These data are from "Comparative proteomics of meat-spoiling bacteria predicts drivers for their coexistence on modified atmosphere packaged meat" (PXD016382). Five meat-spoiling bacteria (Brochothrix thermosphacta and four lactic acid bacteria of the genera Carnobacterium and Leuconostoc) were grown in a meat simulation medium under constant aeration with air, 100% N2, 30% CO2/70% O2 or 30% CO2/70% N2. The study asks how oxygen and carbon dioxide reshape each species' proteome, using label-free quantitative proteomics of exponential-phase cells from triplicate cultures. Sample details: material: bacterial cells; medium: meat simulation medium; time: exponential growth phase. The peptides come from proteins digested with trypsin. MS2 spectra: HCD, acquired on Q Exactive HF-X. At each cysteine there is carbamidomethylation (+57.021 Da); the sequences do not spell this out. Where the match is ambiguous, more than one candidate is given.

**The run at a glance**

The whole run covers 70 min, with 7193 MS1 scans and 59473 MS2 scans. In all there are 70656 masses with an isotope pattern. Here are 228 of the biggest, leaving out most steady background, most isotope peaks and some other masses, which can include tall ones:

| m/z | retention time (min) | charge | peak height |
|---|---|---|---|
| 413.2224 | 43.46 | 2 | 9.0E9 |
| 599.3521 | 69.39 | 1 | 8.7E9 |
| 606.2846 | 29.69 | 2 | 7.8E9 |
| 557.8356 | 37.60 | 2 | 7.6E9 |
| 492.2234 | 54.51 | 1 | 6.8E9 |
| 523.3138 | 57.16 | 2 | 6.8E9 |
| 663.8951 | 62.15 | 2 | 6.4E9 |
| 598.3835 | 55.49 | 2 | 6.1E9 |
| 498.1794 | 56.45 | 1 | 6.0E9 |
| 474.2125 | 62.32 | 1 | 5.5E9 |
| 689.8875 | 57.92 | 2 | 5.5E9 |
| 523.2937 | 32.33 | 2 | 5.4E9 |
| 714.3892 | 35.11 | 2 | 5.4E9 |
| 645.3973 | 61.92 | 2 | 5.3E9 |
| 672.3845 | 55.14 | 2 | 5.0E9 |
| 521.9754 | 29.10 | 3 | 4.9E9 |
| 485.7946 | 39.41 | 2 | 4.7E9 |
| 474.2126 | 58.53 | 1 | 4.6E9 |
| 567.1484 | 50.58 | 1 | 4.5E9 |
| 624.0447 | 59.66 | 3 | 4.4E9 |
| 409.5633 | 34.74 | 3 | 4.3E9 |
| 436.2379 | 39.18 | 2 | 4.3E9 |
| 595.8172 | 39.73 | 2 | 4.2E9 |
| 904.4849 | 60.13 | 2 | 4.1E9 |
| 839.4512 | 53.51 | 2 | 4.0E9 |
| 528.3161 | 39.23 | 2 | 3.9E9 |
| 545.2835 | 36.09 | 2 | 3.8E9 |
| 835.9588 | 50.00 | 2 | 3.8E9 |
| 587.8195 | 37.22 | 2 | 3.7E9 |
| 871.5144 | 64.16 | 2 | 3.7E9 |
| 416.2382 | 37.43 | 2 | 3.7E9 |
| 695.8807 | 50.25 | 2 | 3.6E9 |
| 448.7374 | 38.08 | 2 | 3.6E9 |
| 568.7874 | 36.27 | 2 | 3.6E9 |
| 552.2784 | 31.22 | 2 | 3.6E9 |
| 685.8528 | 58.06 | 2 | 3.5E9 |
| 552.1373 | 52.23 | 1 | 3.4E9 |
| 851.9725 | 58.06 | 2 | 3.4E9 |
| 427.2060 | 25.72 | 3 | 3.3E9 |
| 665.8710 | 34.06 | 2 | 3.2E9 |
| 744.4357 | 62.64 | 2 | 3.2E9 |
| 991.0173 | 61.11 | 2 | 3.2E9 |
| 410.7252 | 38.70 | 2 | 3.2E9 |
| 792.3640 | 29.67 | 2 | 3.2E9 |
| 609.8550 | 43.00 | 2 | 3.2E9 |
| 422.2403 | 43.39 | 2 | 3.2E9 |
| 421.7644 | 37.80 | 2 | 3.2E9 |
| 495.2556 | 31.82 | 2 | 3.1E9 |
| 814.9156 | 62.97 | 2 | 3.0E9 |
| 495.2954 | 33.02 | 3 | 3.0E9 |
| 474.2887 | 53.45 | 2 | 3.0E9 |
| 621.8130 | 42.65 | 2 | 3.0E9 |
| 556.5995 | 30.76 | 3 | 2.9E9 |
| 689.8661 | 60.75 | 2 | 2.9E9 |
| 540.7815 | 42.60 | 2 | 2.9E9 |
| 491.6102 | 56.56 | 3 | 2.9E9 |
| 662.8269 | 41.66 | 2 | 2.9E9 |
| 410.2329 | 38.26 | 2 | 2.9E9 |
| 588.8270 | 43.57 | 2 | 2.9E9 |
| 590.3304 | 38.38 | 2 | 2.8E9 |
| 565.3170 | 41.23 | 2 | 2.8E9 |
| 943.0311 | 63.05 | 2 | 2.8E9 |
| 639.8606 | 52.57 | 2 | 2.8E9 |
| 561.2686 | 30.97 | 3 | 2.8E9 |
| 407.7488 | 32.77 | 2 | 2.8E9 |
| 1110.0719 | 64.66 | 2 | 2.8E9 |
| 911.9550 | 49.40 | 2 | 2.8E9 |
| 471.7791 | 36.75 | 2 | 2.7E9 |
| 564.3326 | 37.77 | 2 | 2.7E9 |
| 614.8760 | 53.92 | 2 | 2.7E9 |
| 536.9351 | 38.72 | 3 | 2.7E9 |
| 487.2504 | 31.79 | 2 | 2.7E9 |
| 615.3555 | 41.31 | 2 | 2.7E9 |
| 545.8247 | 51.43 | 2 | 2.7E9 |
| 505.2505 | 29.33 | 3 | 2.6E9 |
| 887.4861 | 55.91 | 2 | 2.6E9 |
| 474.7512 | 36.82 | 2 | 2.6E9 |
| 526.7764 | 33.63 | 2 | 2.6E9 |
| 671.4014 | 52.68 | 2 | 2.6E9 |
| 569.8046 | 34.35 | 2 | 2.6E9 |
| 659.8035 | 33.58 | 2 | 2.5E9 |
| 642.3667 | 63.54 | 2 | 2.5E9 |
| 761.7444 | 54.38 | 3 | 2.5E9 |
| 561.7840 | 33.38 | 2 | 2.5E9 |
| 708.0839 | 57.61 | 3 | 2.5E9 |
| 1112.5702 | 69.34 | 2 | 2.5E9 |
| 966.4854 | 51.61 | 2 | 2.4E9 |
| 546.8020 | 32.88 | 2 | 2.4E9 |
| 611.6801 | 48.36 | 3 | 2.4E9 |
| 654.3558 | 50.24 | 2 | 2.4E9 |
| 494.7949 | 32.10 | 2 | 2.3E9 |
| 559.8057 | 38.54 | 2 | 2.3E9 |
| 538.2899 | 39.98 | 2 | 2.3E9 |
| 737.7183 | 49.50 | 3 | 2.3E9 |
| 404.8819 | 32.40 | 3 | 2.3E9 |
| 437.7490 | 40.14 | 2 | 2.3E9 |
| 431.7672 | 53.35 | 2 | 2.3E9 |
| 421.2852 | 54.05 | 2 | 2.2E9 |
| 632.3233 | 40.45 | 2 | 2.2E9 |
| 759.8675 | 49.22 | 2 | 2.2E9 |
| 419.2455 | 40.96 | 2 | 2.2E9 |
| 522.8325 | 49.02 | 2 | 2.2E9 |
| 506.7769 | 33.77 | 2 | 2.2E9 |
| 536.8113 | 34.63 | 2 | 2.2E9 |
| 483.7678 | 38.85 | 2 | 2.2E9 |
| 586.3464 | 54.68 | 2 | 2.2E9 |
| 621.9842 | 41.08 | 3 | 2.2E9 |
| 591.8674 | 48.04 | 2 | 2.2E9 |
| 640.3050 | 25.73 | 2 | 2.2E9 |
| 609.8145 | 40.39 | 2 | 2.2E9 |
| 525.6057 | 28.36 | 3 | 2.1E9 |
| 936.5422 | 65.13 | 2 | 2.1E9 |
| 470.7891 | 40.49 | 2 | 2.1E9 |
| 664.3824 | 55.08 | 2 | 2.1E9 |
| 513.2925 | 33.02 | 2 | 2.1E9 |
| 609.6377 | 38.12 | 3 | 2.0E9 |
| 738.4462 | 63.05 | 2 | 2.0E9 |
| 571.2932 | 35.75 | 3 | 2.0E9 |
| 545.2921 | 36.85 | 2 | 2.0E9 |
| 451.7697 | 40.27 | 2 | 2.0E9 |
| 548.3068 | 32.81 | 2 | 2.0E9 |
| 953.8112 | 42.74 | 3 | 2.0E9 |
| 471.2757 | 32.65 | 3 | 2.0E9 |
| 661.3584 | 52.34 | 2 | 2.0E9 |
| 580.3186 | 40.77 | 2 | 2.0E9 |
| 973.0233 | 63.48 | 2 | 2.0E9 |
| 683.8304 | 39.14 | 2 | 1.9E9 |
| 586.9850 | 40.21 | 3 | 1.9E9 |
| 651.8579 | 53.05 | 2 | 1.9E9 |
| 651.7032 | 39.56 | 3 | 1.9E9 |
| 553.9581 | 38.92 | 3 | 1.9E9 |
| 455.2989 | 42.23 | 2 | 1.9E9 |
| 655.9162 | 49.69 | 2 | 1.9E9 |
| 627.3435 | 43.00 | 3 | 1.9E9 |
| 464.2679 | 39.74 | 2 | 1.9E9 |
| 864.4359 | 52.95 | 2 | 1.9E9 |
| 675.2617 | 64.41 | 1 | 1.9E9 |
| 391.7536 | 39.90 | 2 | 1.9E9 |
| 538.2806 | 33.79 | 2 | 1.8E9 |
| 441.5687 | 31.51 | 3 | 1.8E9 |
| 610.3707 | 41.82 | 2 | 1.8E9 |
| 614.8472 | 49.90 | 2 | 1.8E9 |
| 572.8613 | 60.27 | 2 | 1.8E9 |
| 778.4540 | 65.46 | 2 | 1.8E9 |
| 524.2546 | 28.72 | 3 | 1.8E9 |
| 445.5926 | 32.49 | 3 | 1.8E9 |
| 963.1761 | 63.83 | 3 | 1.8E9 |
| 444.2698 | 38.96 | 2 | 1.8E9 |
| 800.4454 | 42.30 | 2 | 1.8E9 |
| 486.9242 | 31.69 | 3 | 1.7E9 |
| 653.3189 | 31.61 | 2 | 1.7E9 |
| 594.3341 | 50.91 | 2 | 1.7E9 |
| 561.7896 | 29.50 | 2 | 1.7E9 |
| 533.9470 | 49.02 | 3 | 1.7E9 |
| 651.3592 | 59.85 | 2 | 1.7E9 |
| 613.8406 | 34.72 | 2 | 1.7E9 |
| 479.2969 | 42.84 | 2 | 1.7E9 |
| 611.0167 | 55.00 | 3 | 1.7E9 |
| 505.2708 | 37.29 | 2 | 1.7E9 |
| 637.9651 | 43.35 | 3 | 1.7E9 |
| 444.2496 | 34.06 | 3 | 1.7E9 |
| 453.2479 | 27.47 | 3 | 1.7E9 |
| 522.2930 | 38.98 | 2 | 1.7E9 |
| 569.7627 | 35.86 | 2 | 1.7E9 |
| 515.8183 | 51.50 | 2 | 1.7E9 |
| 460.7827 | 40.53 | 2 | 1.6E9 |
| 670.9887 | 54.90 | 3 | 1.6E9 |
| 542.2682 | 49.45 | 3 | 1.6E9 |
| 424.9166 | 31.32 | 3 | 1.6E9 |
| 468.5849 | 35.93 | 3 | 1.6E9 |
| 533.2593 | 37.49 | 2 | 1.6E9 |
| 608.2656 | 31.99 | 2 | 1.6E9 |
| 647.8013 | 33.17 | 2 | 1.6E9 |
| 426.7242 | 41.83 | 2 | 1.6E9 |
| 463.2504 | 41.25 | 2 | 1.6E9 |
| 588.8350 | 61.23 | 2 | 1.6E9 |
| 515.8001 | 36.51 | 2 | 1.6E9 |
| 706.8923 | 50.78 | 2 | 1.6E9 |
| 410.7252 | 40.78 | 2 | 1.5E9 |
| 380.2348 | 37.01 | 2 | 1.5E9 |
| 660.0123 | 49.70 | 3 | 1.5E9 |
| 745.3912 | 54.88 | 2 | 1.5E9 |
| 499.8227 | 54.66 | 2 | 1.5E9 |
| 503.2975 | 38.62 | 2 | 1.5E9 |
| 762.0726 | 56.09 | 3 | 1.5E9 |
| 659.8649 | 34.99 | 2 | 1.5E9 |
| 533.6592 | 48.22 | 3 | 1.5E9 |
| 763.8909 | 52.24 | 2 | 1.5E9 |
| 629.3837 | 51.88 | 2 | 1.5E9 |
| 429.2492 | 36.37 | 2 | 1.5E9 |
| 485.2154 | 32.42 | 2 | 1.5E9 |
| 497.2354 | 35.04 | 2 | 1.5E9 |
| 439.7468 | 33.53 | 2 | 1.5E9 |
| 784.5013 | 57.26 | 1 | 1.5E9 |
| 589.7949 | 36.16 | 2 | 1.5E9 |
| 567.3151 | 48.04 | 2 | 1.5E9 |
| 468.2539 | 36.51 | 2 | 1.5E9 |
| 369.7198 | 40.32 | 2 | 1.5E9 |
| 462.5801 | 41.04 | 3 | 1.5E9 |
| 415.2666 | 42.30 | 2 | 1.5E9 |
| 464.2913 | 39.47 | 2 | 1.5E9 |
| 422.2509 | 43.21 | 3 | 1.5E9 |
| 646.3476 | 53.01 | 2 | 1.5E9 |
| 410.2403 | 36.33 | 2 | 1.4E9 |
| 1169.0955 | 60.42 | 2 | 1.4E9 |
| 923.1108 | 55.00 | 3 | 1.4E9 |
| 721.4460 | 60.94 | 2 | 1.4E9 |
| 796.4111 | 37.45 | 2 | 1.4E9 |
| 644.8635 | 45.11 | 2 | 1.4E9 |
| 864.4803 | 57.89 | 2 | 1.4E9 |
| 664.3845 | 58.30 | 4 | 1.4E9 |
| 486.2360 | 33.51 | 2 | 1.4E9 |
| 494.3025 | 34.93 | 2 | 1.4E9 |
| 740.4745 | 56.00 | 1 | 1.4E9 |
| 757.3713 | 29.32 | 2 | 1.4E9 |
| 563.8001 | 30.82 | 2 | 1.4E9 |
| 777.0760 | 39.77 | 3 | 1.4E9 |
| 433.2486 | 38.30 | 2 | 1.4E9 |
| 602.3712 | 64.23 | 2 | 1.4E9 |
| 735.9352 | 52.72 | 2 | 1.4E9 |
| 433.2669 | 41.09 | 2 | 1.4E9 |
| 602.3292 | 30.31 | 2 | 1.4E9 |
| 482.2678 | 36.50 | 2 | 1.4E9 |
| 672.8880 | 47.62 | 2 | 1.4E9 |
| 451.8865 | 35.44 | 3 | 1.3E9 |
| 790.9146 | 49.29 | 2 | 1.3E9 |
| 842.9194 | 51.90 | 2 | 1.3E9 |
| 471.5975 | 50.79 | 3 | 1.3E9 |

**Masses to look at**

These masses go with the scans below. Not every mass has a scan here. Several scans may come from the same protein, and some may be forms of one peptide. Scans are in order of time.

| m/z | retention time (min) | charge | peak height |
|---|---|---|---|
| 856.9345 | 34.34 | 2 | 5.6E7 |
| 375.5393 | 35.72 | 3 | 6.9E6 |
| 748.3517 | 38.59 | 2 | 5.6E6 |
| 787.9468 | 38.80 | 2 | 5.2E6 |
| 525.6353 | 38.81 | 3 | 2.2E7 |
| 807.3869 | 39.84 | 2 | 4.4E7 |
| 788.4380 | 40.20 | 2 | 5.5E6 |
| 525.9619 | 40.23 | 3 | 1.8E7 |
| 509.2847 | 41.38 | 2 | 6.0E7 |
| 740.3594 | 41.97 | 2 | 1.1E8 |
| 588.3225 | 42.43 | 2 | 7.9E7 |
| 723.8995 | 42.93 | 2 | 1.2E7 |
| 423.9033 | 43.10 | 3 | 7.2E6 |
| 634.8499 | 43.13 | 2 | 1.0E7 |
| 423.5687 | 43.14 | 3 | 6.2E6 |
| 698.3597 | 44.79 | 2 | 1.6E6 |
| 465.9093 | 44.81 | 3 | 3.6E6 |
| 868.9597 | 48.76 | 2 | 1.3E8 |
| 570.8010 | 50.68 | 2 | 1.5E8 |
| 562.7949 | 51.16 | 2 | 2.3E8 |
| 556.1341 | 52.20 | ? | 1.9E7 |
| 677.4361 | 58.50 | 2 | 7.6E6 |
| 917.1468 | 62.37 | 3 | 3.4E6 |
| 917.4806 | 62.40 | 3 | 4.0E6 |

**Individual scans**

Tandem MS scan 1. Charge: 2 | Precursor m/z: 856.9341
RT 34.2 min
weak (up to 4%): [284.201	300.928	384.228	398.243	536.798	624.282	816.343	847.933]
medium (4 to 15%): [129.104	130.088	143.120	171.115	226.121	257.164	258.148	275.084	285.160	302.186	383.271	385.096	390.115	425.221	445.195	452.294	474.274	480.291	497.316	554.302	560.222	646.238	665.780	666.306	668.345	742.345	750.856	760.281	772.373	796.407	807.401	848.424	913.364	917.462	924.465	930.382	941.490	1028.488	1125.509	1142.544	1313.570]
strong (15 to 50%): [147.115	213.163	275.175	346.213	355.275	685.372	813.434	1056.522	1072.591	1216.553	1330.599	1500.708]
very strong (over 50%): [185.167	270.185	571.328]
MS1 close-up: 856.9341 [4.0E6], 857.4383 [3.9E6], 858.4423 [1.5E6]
Call: VIGLNCDQQNPQAQK
Confidence: firm
Source protein: N-acetyltransferase (CKN69_07025, A0A2R8A355)
Assignments:
- 147.115: y1
- 275.175: y2
- 346.213: y3
- 474.274: y4
- 571.328: y5
- 685.372: y6
- 813.434: y7
- 941.490: y8
- 1056.522: y9
- 1216.553: y10
- 1330.599: y11
- 1500.708: y13
- 750.856: y13^2+
- 807.401: y14^2+
- 213.163: b2
- 270.185: b3
- 383.271: b4
- 497.316: b5
- 772.373: b7
- 1028.488: b9
- 1142.544: b10
- 129.104: y1-H2O
- 130.088: y1-NH3
- 257.164: y2-H2O
- 258.148: y2-NH3
- 554.302: y5-NH3
- 668.345: y6-NH3
- 796.407: y7-NH3
- 924.465: y8-NH3
- 1313.570: y11-NH3
- 742.345: y13-NH3^2+
- 480.291: b5-NH3
- 1125.509: b10-NH3
- 185.167: a2
- 355.275: a4
- 847.933: p-H2O^2+
- 848.424: p-NH3^2+
- 143.120: internal IG-CO
- 171.115: internal IG
- 226.121: internal PQ
- 275.084: internal NC
- 284.201: internal IGL
- 285.160: internal GLN
- 390.115: internal NCD
- 398.243: internal IGLN
- 425.221: internal PQAQ
- 445.195: internal GLNC

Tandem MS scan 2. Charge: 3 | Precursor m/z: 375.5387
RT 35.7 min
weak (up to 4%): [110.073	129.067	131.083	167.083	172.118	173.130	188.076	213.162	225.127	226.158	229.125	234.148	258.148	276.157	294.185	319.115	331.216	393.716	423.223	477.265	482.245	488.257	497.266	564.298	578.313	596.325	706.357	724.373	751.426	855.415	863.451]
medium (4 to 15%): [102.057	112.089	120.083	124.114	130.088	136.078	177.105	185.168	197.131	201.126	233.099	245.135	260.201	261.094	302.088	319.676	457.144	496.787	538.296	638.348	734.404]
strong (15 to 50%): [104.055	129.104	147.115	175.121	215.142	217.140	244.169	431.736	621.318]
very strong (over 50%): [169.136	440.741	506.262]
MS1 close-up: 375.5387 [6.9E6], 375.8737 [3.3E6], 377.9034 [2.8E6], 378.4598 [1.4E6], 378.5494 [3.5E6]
Call: MIEMLNVFK
Confidence: good
Source protein: a variant or close relative of Cell division ATP-binding protein FtsE (ftsE, A0A2R7ZY26)
Assignments:
- 147.115: y1
- 294.185: y2
- 197.131: y3^2+
- 751.426: y6
- 440.741: y7^2+
- 245.135: b2
- 129.104: y1-H2O
- 130.088: y1-NH3
- 734.404: y6-NH3
- 863.451: y7-NH3
- 431.736: y7-H2O^2+
- 217.140: a2
- 102.057: imm. E
- 104.055: imm. M
- 120.083: imm. F

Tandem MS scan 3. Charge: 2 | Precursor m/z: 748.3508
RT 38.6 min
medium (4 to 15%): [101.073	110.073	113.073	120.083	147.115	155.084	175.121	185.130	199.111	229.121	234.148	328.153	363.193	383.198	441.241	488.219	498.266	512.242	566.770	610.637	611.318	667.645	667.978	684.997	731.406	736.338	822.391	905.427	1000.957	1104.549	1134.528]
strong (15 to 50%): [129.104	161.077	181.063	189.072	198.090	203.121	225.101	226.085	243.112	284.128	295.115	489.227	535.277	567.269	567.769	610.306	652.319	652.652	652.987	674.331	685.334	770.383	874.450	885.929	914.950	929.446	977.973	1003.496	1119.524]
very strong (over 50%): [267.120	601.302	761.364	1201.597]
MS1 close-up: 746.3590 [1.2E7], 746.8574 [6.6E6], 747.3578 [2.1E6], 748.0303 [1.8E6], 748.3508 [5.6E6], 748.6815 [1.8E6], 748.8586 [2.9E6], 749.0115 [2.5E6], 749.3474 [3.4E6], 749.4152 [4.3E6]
Call: M[Oxidation]FPTELSGGEQQR
Confidence: good
Source protein: Cell division ATP-binding protein FtsE (ftsE, A0A2R7ZY26)
Assignments:
- 175.121: y1
- 674.331: y6
- 761.364: y7
- 874.450: y8
- 1003.496: y9
- 1104.549: y10
- 1201.597: y11
- 601.302: y11^2+
- 295.115: b2
- 267.120: a2
- 328.153: internal PTE
- 441.241: internal PTEL
- 101.073: imm. Q
- 120.083: imm. F

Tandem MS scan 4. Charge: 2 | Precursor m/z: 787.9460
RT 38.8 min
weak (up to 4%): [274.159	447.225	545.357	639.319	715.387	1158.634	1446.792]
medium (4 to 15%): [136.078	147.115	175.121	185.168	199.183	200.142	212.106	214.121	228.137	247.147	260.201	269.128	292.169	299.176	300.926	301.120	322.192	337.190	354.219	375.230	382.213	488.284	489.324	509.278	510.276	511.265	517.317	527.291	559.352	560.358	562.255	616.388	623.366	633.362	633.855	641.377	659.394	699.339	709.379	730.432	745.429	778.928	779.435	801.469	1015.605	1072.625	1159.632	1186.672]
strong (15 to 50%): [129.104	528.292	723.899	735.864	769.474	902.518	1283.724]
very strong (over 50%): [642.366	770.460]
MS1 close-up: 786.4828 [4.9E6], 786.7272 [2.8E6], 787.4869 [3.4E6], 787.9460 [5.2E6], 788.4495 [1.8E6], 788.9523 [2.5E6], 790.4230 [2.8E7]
Call: KYPNGITAANGLTVR
Confidence: firm
Source protein: Cell division ATP-binding protein FtsE (ftsE, A0A2R7ZY26)
Assignments:
- 175.121: y1
- 659.394: y6
- 730.432: y7
- 801.469: y8
- 902.518: y9
- 1015.605: y10
- 1072.625: y11
- 1186.672: y12
- 1283.724: y13
- 642.366: y13^2+
- 1446.792: y14
- 723.899: y14^2+
- 292.169: b2
- 641.377: y6-H2O
- 633.362: y13-H2O^2+
- 633.855: y13-NH3^2+
- 715.387: y14-NH3^2+
- 274.159: b2-H2O
- 779.435: p-NH3^2+
- 212.106: internal PN
- 269.128: internal PNG
- 382.213: internal PNGI
- 136.078: imm. Y

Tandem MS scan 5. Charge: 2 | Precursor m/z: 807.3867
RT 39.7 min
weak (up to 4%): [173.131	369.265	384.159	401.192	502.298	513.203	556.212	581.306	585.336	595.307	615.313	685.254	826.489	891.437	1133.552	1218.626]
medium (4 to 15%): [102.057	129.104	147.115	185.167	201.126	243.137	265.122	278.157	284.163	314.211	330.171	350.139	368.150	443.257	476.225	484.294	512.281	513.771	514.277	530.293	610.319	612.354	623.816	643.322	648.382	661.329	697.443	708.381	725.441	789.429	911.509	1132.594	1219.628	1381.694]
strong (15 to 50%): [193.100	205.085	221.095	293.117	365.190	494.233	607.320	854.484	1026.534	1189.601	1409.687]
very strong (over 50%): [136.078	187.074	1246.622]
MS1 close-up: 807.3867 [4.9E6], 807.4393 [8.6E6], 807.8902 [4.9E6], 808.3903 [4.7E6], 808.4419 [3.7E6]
Call: IVRDQLEGDYGYEG
Confidence: firm
Source protein: Cell division ATP-binding protein FtsE (ftsE, A0A2R7ZY26)
Assignments:
- 205.085: y2
- 368.150: y3
- 369.265: b3
- 484.294: b4
- 612.354: b5
- 725.441: b6
- 854.484: b7
- 911.509: b8
- 1026.534: b9
- 513.771: b9^2+
- 1189.601: b10
- 595.307: b10^2+
- 1246.622: b11
- 623.816: b11^2+
- 1409.687: b12
- 187.074: y2-H2O
- 350.139: y3-H2O
- 685.254: y6-H2O
- 185.167: a2
- 697.443: a6
- 826.489: a7
- 1218.626: a11
- 1381.694: a12
- 193.100: internal YG-CO
- 221.095: internal YG
- 243.137: internal LE
- 265.122: internal YE-CO
- 293.117: internal YE
- 384.159: internal YGY
- 513.203: internal YGYE
- 102.057: imm. E
- 136.078: imm. Y
- 514.277: b9^2+ isotope

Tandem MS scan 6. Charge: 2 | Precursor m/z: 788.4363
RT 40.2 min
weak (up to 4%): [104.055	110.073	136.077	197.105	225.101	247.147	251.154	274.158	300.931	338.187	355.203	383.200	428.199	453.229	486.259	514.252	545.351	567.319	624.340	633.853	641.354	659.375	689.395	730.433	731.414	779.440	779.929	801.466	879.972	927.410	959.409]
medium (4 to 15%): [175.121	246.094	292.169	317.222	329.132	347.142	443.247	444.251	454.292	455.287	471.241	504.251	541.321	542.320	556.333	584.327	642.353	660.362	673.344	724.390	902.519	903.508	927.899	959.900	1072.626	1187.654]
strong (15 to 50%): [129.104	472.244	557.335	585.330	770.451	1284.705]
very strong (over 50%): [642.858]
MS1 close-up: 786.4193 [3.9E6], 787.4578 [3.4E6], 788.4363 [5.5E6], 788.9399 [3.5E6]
Compared with scan 4, this peptide measures about 0.98 Da heavier. The peaks in common include scan 4's b2, y1, y7, y8, y9 and y11. Shifted by that mass, divided by the ion's charge: that scan's y12 to 1187.654, y13 to 1284.705, y13^2+ to 642.858, y14^2+ to 724.390.
Call: KYPN[Deamidated]GITAANGLTVR
Confidence: firm
Source protein: Cell division ATP-binding protein FtsE (ftsE, A0A2R7ZY26)
Assignments:
- 175.121: y1
- 545.351: y5
- 730.433: y7
- 801.466: y8
- 902.519: y9
- 1072.626: y11
- 1187.654: y12
- 1284.705: y13
- 642.858: y13^2+
- 724.390: y14^2+
- 292.169: b2
- 504.251: b4
- 443.247: y9-NH3^2+
- 585.330: y12-H2O^2+
- 633.853: y13-H2O^2+
- 274.158: b2-H2O
- 779.440: p-H2O^2+
- 779.929: p-NH3^2+
- 383.200: internal PN[Deamidated]GI
- 136.077: imm. Y

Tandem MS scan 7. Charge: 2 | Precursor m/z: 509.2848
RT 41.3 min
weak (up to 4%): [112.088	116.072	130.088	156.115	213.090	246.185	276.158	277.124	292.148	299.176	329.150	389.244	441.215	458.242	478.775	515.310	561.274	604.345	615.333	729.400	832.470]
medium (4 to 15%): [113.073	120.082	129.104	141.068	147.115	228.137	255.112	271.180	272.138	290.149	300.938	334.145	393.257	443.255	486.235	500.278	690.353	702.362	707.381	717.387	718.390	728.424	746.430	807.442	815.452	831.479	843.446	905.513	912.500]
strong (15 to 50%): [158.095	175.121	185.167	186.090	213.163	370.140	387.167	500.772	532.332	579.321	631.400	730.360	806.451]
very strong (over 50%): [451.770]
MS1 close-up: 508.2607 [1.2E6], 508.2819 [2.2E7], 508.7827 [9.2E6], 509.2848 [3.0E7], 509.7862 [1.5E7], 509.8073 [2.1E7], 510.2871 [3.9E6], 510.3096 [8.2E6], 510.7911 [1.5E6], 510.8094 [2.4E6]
Call: DRDVPFLR
Confidence: firm
Source protein: Cell division ATP-binding protein FtsE (ftsE, A0A2R7ZY26)
Assignments:
- 175.121: y1
- 532.332: y4
- 631.400: y5
- 746.430: y6
- 451.770: y7^2+
- 272.138: b2
- 387.167: b3
- 486.235: b4
- 292.148: b5^2+
- 730.360: b6
- 843.446: b7
- 158.095: y1-NH3
- 271.180: y2-NH3
- 728.424: y6-H2O
- 729.400: y6-NH3
- 443.255: y7-NH3^2+
- 255.112: b2-NH3
- 370.140: b3-NH3
- 458.242: a4
- 702.362: a6
- 815.452: a7
- 500.278: p-H2O^2+
- 500.772: p-NH3^2+
- 112.088: imm. R-NH3
- 120.082: imm. F
Likely also present: LVVQGEFVK [z=2] - y1 147.115, b2 213.163, y2 246.185, y3 393.257, y5 579.321, y6 707.381, y7 806.451

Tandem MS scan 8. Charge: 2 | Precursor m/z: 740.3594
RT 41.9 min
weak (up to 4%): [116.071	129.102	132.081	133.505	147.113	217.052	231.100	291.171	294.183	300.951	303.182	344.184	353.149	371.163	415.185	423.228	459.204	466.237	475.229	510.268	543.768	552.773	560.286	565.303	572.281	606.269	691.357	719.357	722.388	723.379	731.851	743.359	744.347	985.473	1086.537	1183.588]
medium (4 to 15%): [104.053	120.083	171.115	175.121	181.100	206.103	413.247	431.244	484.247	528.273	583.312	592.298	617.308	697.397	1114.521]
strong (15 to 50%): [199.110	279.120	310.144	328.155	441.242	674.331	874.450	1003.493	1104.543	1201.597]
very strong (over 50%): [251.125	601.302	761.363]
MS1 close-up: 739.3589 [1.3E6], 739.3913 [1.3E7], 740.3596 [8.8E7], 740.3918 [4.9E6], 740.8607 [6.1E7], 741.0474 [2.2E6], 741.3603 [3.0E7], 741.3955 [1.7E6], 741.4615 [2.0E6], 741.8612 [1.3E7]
Compared with scan 3, this peptide measures about 15.98 Da lighter. The peaks in common include scan 3's y1, y6, y7, y8, y9, y10, y11 and y11^2+.
Call: MFPTELSGGEQQR
Confidence: firm
Source protein: Cell division ATP-binding protein FtsE (ftsE, A0A2R7ZY26)
Assignments:
- 175.121: y1
- 303.182: y2
- 431.244: y3
- 560.286: y4
- 617.308: y5
- 674.331: y6
- 761.363: y7
- 874.450: y8
- 1003.493: y9
- 1104.543: y10
- 552.773: y10^2+
- 1201.597: y11
- 601.302: y11^2+
- 279.120: b2
- 606.269: b5
- 719.357: b6
- 743.359: y7-H2O
- 1086.537: y10-H2O
- 543.768: y10-H2O^2+
- 1183.588: y11-H2O
- 592.298: y11-H2O^2+
- 251.125: a2
- 691.357: a6
- 731.851: p-NH3^2+
- 171.115: internal PT-CO
- 181.100: internal PT-H2O
- 199.110: internal PT
- 231.100: internal TE
- 310.144: internal PTE-H2O
- 328.155: internal PTE
- 344.184: internal TEL
- 441.242: internal PTEL
- 475.229: internal FPTE
- 528.273: internal PTELS
- 104.053: imm. M
- 120.083: imm. F

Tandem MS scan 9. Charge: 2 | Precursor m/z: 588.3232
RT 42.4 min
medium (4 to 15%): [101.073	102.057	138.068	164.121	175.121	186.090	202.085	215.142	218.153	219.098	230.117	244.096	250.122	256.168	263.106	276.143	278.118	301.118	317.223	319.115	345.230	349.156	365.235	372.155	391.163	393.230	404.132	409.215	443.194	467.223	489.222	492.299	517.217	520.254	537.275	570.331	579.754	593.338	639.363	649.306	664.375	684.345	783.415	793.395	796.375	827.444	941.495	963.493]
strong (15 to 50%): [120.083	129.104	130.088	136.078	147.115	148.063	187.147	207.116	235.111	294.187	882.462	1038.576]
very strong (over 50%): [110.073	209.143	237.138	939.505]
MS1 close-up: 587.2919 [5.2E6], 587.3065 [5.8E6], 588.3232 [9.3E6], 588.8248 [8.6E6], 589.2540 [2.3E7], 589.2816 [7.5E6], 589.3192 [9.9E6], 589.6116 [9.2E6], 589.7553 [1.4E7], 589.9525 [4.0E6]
Call: HVGVVFQDFK
Confidence: firm
Source protein: Cell division ATP-binding protein FtsE (ftsE, A0A2R7ZY26)
Assignments:
- 147.115: y1
- 294.187: y2
- 409.215: y3
- 537.275: y4
- 684.345: y5
- 783.415: y6
- 939.505: y8
- 1038.576: y9
- 237.138: b2
- 393.230: b4
- 492.299: b5
- 882.462: b8
- 129.104: y1-H2O
- 130.088: y1-NH3
- 209.143: a2
- 365.235: a4
- 244.096: internal QD
- 256.168: internal VGV
- 263.106: internal DF
- 101.073: imm. Q
- 110.073: imm. H
- 120.083: imm. F
Likely also present: AYNYAFEVAK [z=2] - y2 218.153, b2 235.111, y3 317.223, b3 349.156, y5 593.338, y6 664.375, y7 827.444

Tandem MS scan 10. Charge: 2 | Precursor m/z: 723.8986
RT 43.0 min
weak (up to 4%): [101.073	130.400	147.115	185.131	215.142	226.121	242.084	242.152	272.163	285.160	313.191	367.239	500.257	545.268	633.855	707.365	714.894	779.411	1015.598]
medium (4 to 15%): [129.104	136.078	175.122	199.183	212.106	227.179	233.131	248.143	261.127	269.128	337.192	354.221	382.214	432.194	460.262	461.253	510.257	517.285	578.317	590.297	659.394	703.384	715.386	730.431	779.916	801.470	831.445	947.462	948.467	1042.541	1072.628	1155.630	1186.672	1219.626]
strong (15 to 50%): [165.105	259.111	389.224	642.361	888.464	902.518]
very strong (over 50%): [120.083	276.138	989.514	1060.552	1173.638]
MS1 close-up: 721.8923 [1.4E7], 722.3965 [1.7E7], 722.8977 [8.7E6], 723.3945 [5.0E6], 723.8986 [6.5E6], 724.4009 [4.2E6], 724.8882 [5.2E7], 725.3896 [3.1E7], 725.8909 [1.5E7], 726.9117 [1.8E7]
Compared with scan 4, this peptide measures about 128.09 Da lighter. Recurring here: scan 4's y6, y7, y8, y9, y10, y11, y12 and y13^2+.
Call: YPNGITAANGLTVR
Confidence: firm
Source protein: Cell division ATP-binding protein FtsE (ftsE, A0A2R7ZY26)
Assignments:
- 175.122: y1
- 659.394: y6
- 730.431: y7
- 801.470: y8
- 902.518: y9
- 1015.598: y10
- 1072.628: y11
- 1186.672: y12
- 642.361: y13^2+
- 261.127: b2
- 432.194: b4
- 633.855: y13-NH3^2+
- 233.131: a2
- 714.894: p-H2O^2+
- 715.386: p-NH3^2+
- 136.078: imm. Y

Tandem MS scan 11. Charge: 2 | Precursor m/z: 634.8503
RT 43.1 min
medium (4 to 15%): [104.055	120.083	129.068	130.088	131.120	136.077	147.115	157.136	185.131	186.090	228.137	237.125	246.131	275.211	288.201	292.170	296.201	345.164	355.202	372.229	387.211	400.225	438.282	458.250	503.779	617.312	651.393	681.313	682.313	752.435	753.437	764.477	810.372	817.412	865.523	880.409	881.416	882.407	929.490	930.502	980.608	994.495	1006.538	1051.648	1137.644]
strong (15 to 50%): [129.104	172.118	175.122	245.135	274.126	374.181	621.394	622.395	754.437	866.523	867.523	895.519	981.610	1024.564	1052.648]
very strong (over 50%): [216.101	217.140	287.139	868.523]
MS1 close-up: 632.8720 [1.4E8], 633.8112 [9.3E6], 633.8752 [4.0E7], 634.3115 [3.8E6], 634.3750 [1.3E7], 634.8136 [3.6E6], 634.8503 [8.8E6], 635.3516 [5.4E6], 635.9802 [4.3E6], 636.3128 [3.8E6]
Call: MIEMLNVYKK
Confidence: firm
Source protein: Cell division ATP-binding protein FtsE (ftsE, A0A2R7ZY26)
Assignments:
- 147.115: y1
- 275.211: y2
- 438.282: y3
- 651.393: y5
- 764.477: y6
- 895.519: y7
- 1024.564: y8
- 1137.644: y9
- 245.135: b2
- 374.181: b3
- 994.495: b8
- 129.104: y1-H2O
- 130.088: y1-NH3
- 503.779: y8-H2O^2+
- 217.140: a2
- 104.055: imm. M
- 136.077: imm. Y
Likely also present: ICLAQPDM[Oxidation]FR [z=2] - y1 175.122, b2 274.126, b3 387.211, b4 458.250, y5 681.313, y7 880.409

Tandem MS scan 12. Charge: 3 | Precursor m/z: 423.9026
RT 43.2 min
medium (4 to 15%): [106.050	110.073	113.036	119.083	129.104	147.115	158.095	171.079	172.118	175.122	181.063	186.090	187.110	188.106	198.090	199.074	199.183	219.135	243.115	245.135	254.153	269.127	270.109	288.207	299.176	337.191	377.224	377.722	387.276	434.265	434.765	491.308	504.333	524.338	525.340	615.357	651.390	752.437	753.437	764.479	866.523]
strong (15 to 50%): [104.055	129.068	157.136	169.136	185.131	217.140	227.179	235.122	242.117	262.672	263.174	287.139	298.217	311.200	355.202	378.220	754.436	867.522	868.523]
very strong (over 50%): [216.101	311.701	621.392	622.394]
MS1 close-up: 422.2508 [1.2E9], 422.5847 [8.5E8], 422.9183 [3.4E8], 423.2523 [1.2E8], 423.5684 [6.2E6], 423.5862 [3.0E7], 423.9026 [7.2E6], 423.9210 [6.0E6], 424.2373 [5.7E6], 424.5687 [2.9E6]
Call: MIEMLNVYKK at M+1
Confidence: speculative
Source protein: Cell division ATP-binding protein FtsE (ftsE, A0A2R7ZY26), if the peptide is right
Assignments:
- 147.115: y1
- 651.390: y5
- 764.479: y6
- 299.176: y7^3+
- 245.135: b2
- 217.140: a2
- 104.055: imm. M

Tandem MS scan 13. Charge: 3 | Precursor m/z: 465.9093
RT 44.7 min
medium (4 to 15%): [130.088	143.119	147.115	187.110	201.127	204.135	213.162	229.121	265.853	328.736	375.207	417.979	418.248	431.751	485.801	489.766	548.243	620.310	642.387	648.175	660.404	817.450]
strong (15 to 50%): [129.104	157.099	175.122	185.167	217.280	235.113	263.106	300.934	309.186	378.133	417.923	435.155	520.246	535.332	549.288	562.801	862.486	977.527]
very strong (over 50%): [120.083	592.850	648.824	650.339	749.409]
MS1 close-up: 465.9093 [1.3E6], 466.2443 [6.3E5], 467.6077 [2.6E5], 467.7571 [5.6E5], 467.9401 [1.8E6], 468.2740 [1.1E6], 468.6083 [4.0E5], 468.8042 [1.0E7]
Call: VGDFDLVTMKDR
Confidence: firm
Source protein: Cell division ATP-binding protein FtsE (ftsE, A0A2R7ZY26)
Assignments:
- 175.122: y1
- 418.248: y3
- 549.288: y4
- 650.339: y5
- 749.409: y6
- 375.207: y6^2+
- 862.486: y7
- 431.751: y7^2+
- 977.527: y8
- 562.801: y9^2+
- 620.310: y10^2+
- 648.824: y11^2+
- 157.099: b2
- 129.104: a2
- 185.167: internal LV-CO
- 201.127: internal VT
- 213.162: internal LV
- 229.121: internal DL
- 235.113: internal DF-CO
- 263.106: internal DF
- 378.133: internal DFD
- 435.155: internal GDFD
- 120.083: imm. F

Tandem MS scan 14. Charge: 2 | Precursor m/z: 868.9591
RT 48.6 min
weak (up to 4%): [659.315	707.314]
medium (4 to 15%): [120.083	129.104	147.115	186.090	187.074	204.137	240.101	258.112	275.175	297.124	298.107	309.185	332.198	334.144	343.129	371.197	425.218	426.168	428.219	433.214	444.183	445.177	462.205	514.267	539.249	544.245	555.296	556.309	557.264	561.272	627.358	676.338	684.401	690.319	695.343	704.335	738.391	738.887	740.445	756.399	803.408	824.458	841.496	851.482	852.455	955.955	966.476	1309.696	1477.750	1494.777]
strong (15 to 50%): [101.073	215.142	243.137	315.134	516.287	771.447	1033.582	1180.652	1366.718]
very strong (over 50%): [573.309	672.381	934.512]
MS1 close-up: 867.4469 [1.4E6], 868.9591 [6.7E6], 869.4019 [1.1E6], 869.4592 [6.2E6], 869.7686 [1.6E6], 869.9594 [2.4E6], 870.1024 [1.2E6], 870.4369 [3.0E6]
Call: IEQGEFVYVVGPSGAGK
Confidence: firm
Source protein: Cell division ATP-binding protein FtsE (ftsE, A0A2R7ZY26)
Assignments:
- 147.115: y1
- 204.137: y2
- 275.175: y3
- 332.198: y4
- 516.287: y6
- 573.309: y7
- 672.381: y8
- 771.447: y9
- 934.512: y10
- 1033.582: y11
- 1180.652: y12
- 1309.696: y13
- 1366.718: y14
- 1494.777: y15
- 243.137: b2
- 371.197: b3
- 428.219: b4
- 557.264: b5
- 704.335: b6
- 803.408: b7
- 966.476: b8
- 129.104: y1-H2O
- 555.296: y7-H2O
- 1477.750: y15-NH3
- 738.887: y15-H2O^2+
- 539.249: b5-H2O
- 215.142: a2
- 676.338: a6
- 186.090: internal QG
- 187.074: internal GE
- 240.101: internal EQ-H2O
- 258.112: internal EQ
- 297.124: internal EQG-H2O
- 315.134: internal EQG
- 334.144: internal GEF
- 433.214: internal GEFV
- 462.205: internal QGEF
- 101.073: imm. Q
- 120.083: imm. F

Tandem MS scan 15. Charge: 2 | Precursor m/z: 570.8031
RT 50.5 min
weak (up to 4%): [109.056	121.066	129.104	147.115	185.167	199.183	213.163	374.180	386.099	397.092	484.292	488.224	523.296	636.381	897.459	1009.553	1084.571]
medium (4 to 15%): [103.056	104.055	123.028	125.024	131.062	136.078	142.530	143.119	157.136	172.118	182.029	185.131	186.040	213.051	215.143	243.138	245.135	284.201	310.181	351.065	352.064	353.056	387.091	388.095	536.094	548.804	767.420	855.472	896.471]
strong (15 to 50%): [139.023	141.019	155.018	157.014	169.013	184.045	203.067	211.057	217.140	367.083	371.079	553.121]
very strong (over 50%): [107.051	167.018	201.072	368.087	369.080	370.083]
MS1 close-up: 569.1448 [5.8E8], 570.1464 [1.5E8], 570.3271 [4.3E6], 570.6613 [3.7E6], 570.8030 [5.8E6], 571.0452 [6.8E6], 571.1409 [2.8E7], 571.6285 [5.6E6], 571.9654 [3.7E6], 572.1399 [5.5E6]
Relative to scan 11, this peptide measures about 128.09 Da lighter. The peaks in common include that scan's b2, b3 and y1. Shifted by that mass: scan 11's y3 to 310.181 (y2 here), y5 to 523.296 (y4 here), y6 to 636.381 (y5 here), y7 to 767.420 (y6 here), y8 to 896.471 (y7 here).
Call: MIEMLNVYK
Confidence: good
Source protein: Cell division ATP-binding protein FtsE (ftsE, A0A2R7ZY26)
Assignments:
- 147.115: y1
- 310.181: y2
- 523.296: y4
- 636.381: y5
- 767.420: y6
- 896.471: y7
- 1009.553: y8
- 245.135: b2
- 374.180: b3
- 129.104: y1-H2O
- 217.140: a2
- 104.055: imm. M
- 136.078: imm. Y

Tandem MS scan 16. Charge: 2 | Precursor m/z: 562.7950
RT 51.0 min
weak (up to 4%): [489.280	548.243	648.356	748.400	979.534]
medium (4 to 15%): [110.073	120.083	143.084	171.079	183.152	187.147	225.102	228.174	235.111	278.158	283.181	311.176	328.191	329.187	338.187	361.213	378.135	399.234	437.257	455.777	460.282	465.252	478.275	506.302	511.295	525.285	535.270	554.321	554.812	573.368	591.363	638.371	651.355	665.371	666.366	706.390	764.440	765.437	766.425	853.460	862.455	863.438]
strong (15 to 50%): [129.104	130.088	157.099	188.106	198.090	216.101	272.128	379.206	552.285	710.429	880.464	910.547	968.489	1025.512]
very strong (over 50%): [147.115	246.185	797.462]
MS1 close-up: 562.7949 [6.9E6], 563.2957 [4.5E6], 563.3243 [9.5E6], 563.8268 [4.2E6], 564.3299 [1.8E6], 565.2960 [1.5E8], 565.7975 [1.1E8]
Compared with scan 13, this peptide measures about 271.13 Da lighter. Recurring here: scan 13's b2. Shifted by that mass: scan 13's y3 to 147.115 (y1 here), y4 to 278.158 (y2 here), y5 to 379.206 (y3 here), y6 to 478.275 (y4 here), y7 to 591.363 (y5 here).
Call: VGDFDLVTMK
Confidence: firm
Source protein: Cell division ATP-binding protein FtsE (ftsE, A0A2R7ZY26)
Assignments:
- 147.115: y1
- 278.158: y2
- 379.206: y3
- 478.275: y4
- 591.363: y5
- 706.390: y6
- 853.460: y7
- 968.489: y8
- 1025.512: y9
- 157.099: b2
- 272.128: b3
- 130.088: y1-NH3
- 129.104: a2
- 328.191: internal DLV
- 378.135: internal DFD
- 120.083: imm. F

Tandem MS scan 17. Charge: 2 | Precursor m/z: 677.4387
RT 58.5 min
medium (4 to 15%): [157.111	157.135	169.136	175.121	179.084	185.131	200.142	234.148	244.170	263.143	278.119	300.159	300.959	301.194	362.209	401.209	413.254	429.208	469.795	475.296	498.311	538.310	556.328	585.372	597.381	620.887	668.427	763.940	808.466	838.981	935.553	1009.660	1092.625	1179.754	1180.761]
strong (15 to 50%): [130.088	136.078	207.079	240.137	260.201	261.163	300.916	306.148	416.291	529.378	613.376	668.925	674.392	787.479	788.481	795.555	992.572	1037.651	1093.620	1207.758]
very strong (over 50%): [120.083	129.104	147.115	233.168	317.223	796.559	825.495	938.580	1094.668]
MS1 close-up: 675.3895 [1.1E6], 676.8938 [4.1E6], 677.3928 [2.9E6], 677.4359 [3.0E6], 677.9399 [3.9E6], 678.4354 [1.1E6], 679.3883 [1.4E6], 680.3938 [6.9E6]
Call: RVLEVLDLVGLK
Confidence: firm
Source protein: Cell division ATP-binding protein FtsE (ftsE, A0A2R7ZY26)
Assignments:
- 147.115: y1
- 260.201: y2
- 317.223: y3
- 416.291: y4
- 529.378: y5
- 498.311: b4
- 597.381: b5
- 825.495: b7
- 413.254: b7^2+
- 938.580: b8
- 469.795: b8^2+
- 1037.651: b9
- 1094.668: b10
- 1207.758: b11
- 129.104: y1-H2O
- 130.088: y1-NH3
- 1179.754: y11-H2O
- 808.466: b7-NH3
- 1009.660: a9
- 668.427: p-H2O^2+
- 668.925: p-NH3^2+
- 1180.761: y11-H2O isotope
Likely also present: LFTGFIGAALQSK [z=2] - y2 234.148, b2 261.163, y3 362.209, y4 475.296, y7 674.392, y8 787.479, y11 1092.625

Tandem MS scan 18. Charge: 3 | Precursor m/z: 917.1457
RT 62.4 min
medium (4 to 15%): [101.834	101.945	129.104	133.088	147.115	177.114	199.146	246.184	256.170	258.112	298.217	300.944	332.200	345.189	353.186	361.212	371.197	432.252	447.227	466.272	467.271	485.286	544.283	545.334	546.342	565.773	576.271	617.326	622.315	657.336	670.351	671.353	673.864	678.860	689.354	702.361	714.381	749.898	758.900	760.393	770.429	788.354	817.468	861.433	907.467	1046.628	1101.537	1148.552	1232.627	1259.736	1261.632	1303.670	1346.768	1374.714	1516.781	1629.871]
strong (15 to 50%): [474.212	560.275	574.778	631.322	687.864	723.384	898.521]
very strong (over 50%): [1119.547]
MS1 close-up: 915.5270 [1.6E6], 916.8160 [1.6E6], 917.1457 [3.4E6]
Call: ESFRGQGVGTELLAALPDFALEDGQK at M+1
Confidence: firm
Source protein: N-acetyltransferase (CKN69_07025, A0A2R8A355)
Assignments:
- 147.115: y1
- 332.200: y3
- 447.227: y4
- 576.271: y5
- 689.354: y6
- 760.393: y7
- 907.467: y8
- 1119.547: y10
- 560.275: y10^2+
- 1232.627: y11
- 1303.670: y12
- 861.433: b8
- 1148.552: b11
- 574.778: b11^2+
- 1261.632: b12
- 631.322: b12^2+
- 1374.714: b13
- 687.864: b13^2+
- 723.384: b14^2+
- 1516.781: b15
- 758.900: b15^2+
- 1629.871: b16
- 129.104: y1-H2O
- 671.353: y6-H2O
- 1101.537: y10-H2O
- 565.773: b11-H2O^2+
- 622.315: b12-H2O^2+
- 678.860: b13-H2O^2+
- 714.381: b14-H2O^2+
- 749.898: b15-H2O^2+
- 256.170: internal LAA
- 298.217: internal LLA
- 544.283: internal PDFAL

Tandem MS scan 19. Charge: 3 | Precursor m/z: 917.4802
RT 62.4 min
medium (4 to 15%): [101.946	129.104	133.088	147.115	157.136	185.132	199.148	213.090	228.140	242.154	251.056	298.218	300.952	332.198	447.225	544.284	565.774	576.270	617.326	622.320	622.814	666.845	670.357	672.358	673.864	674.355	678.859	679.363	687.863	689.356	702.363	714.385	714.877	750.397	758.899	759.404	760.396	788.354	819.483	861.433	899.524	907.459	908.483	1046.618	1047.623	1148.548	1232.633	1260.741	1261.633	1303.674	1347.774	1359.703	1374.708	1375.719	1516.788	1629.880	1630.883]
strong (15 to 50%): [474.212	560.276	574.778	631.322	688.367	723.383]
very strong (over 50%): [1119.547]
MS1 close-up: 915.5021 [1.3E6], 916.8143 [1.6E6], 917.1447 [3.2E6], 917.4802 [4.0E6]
Call: ESFRGQGVGTELLAALPDFALEDGQK at M+2
Confidence: firm
Source protein: N-acetyltransferase (CKN69_07025, A0A2R8A355)
Assignments:
- 147.115: y1
- 332.198: y3
- 447.225: y4
- 576.270: y5
- 689.356: y6
- 760.396: y7
- 907.459: y8
- 1119.547: y10
- 560.276: y10^2+
- 1232.633: y11
- 1303.674: y12
- 861.433: b8
- 1148.548: b11
- 574.778: b11^2+
- 1261.633: b12
- 631.322: b12^2+
- 1374.708: b13
- 687.863: b13^2+
- 723.383: b14^2+
- 1516.788: b15
- 758.899: b15^2+
- 1629.880: b16
- 129.104: y1-H2O
- 565.774: b11-H2O^2+
- 622.320: b12-H2O^2+
- 622.814: b12-NH3^2+
- 678.859: b13-H2O^2+
- 157.136: internal LA-CO
- 185.132: internal LA
- 213.090: internal PD
- 298.218: internal LLA
- 544.284: internal PDFAL
- 679.363: b13-H2O^2+ isotope
- 688.367: b13^2+ isotope
- 759.404: b15^2+ isotope
- 1375.719: b13 isotope
- 1630.883: b16 isotope

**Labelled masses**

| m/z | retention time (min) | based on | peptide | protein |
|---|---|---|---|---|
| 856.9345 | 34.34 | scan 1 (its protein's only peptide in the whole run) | VIGLNCDQQNPQAQK | N-acetyltransferase (A0A2R8A355) (rests on one peptide) |
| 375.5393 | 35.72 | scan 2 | MIEMLNVFK | a variant or close relative of ftsE |
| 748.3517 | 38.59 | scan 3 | M[Oxidation]FPTELSGGEQQR | ftsE |
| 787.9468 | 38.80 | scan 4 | KYPNGITAANGLTVR | ftsE |
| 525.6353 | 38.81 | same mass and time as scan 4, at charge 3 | KYPNGITAANGLTVR | ftsE |
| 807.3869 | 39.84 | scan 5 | IVRDQLEGDYGYEG | ftsE |
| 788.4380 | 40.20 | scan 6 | KYPN[Deamidated]GITAANGLTVR | ftsE |
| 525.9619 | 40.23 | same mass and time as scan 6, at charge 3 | KYPN[Deamidated]GITAANGLTVR | ftsE |
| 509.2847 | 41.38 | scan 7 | DRDVPFLR | ftsE |
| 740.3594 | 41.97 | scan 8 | MFPTELSGGEQQR | ftsE |
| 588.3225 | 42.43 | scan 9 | HVGVVFQDFK | ftsE |
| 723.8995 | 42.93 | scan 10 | YPNGITAANGLTVR | ftsE |
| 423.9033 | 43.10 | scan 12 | MIEMLNVYKK at M+1 (only a guess) | ftsE, if the peptide is right |
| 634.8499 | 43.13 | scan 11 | MIEMLNVYKK | ftsE |
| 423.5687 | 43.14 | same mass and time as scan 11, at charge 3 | MIEMLNVYKK | ftsE |
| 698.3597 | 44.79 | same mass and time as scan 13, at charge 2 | VGDFDLVTMKDR | ftsE |
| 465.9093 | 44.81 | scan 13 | VGDFDLVTMKDR | ftsE |
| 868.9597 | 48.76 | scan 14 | IEQGEFVYVVGPSGAGK | ftsE |
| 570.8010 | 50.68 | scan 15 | MIEMLNVYK | ftsE |
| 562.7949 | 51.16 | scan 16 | VGDFDLVTMK | ftsE |
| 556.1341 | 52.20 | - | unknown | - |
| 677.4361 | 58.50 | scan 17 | RVLEVLDLVGLK | ftsE |
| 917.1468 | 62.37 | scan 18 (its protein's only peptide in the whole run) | ESFRGQGVGTELLAALPDFALEDGQK at M+1 | N-acetyltransferase (A0A2R8A355) (rests on one peptide) |
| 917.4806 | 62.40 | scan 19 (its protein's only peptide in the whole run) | ESFRGQGVGTELLAALPDFALEDGQK at M+2 | N-acetyltransferase (A0A2R8A355) (rests on one peptide) |

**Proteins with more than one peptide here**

- Scans 1, 18 and 19: 2 peptides of N-acetyltransferase (CKN69_07025, A0A2R8A355). These scans cover residues 120-160 of its 190 residues.
- Scans 2, 3, 4, 5, 6, 7, 8, 9, 10, 11, 13, 14, 15, 16 and 17: 13 peptides of Cell division ATP-binding protein FtsE (ftsE, A0A2R7ZY26) or of its close relatives. Scan 12 may belong here too.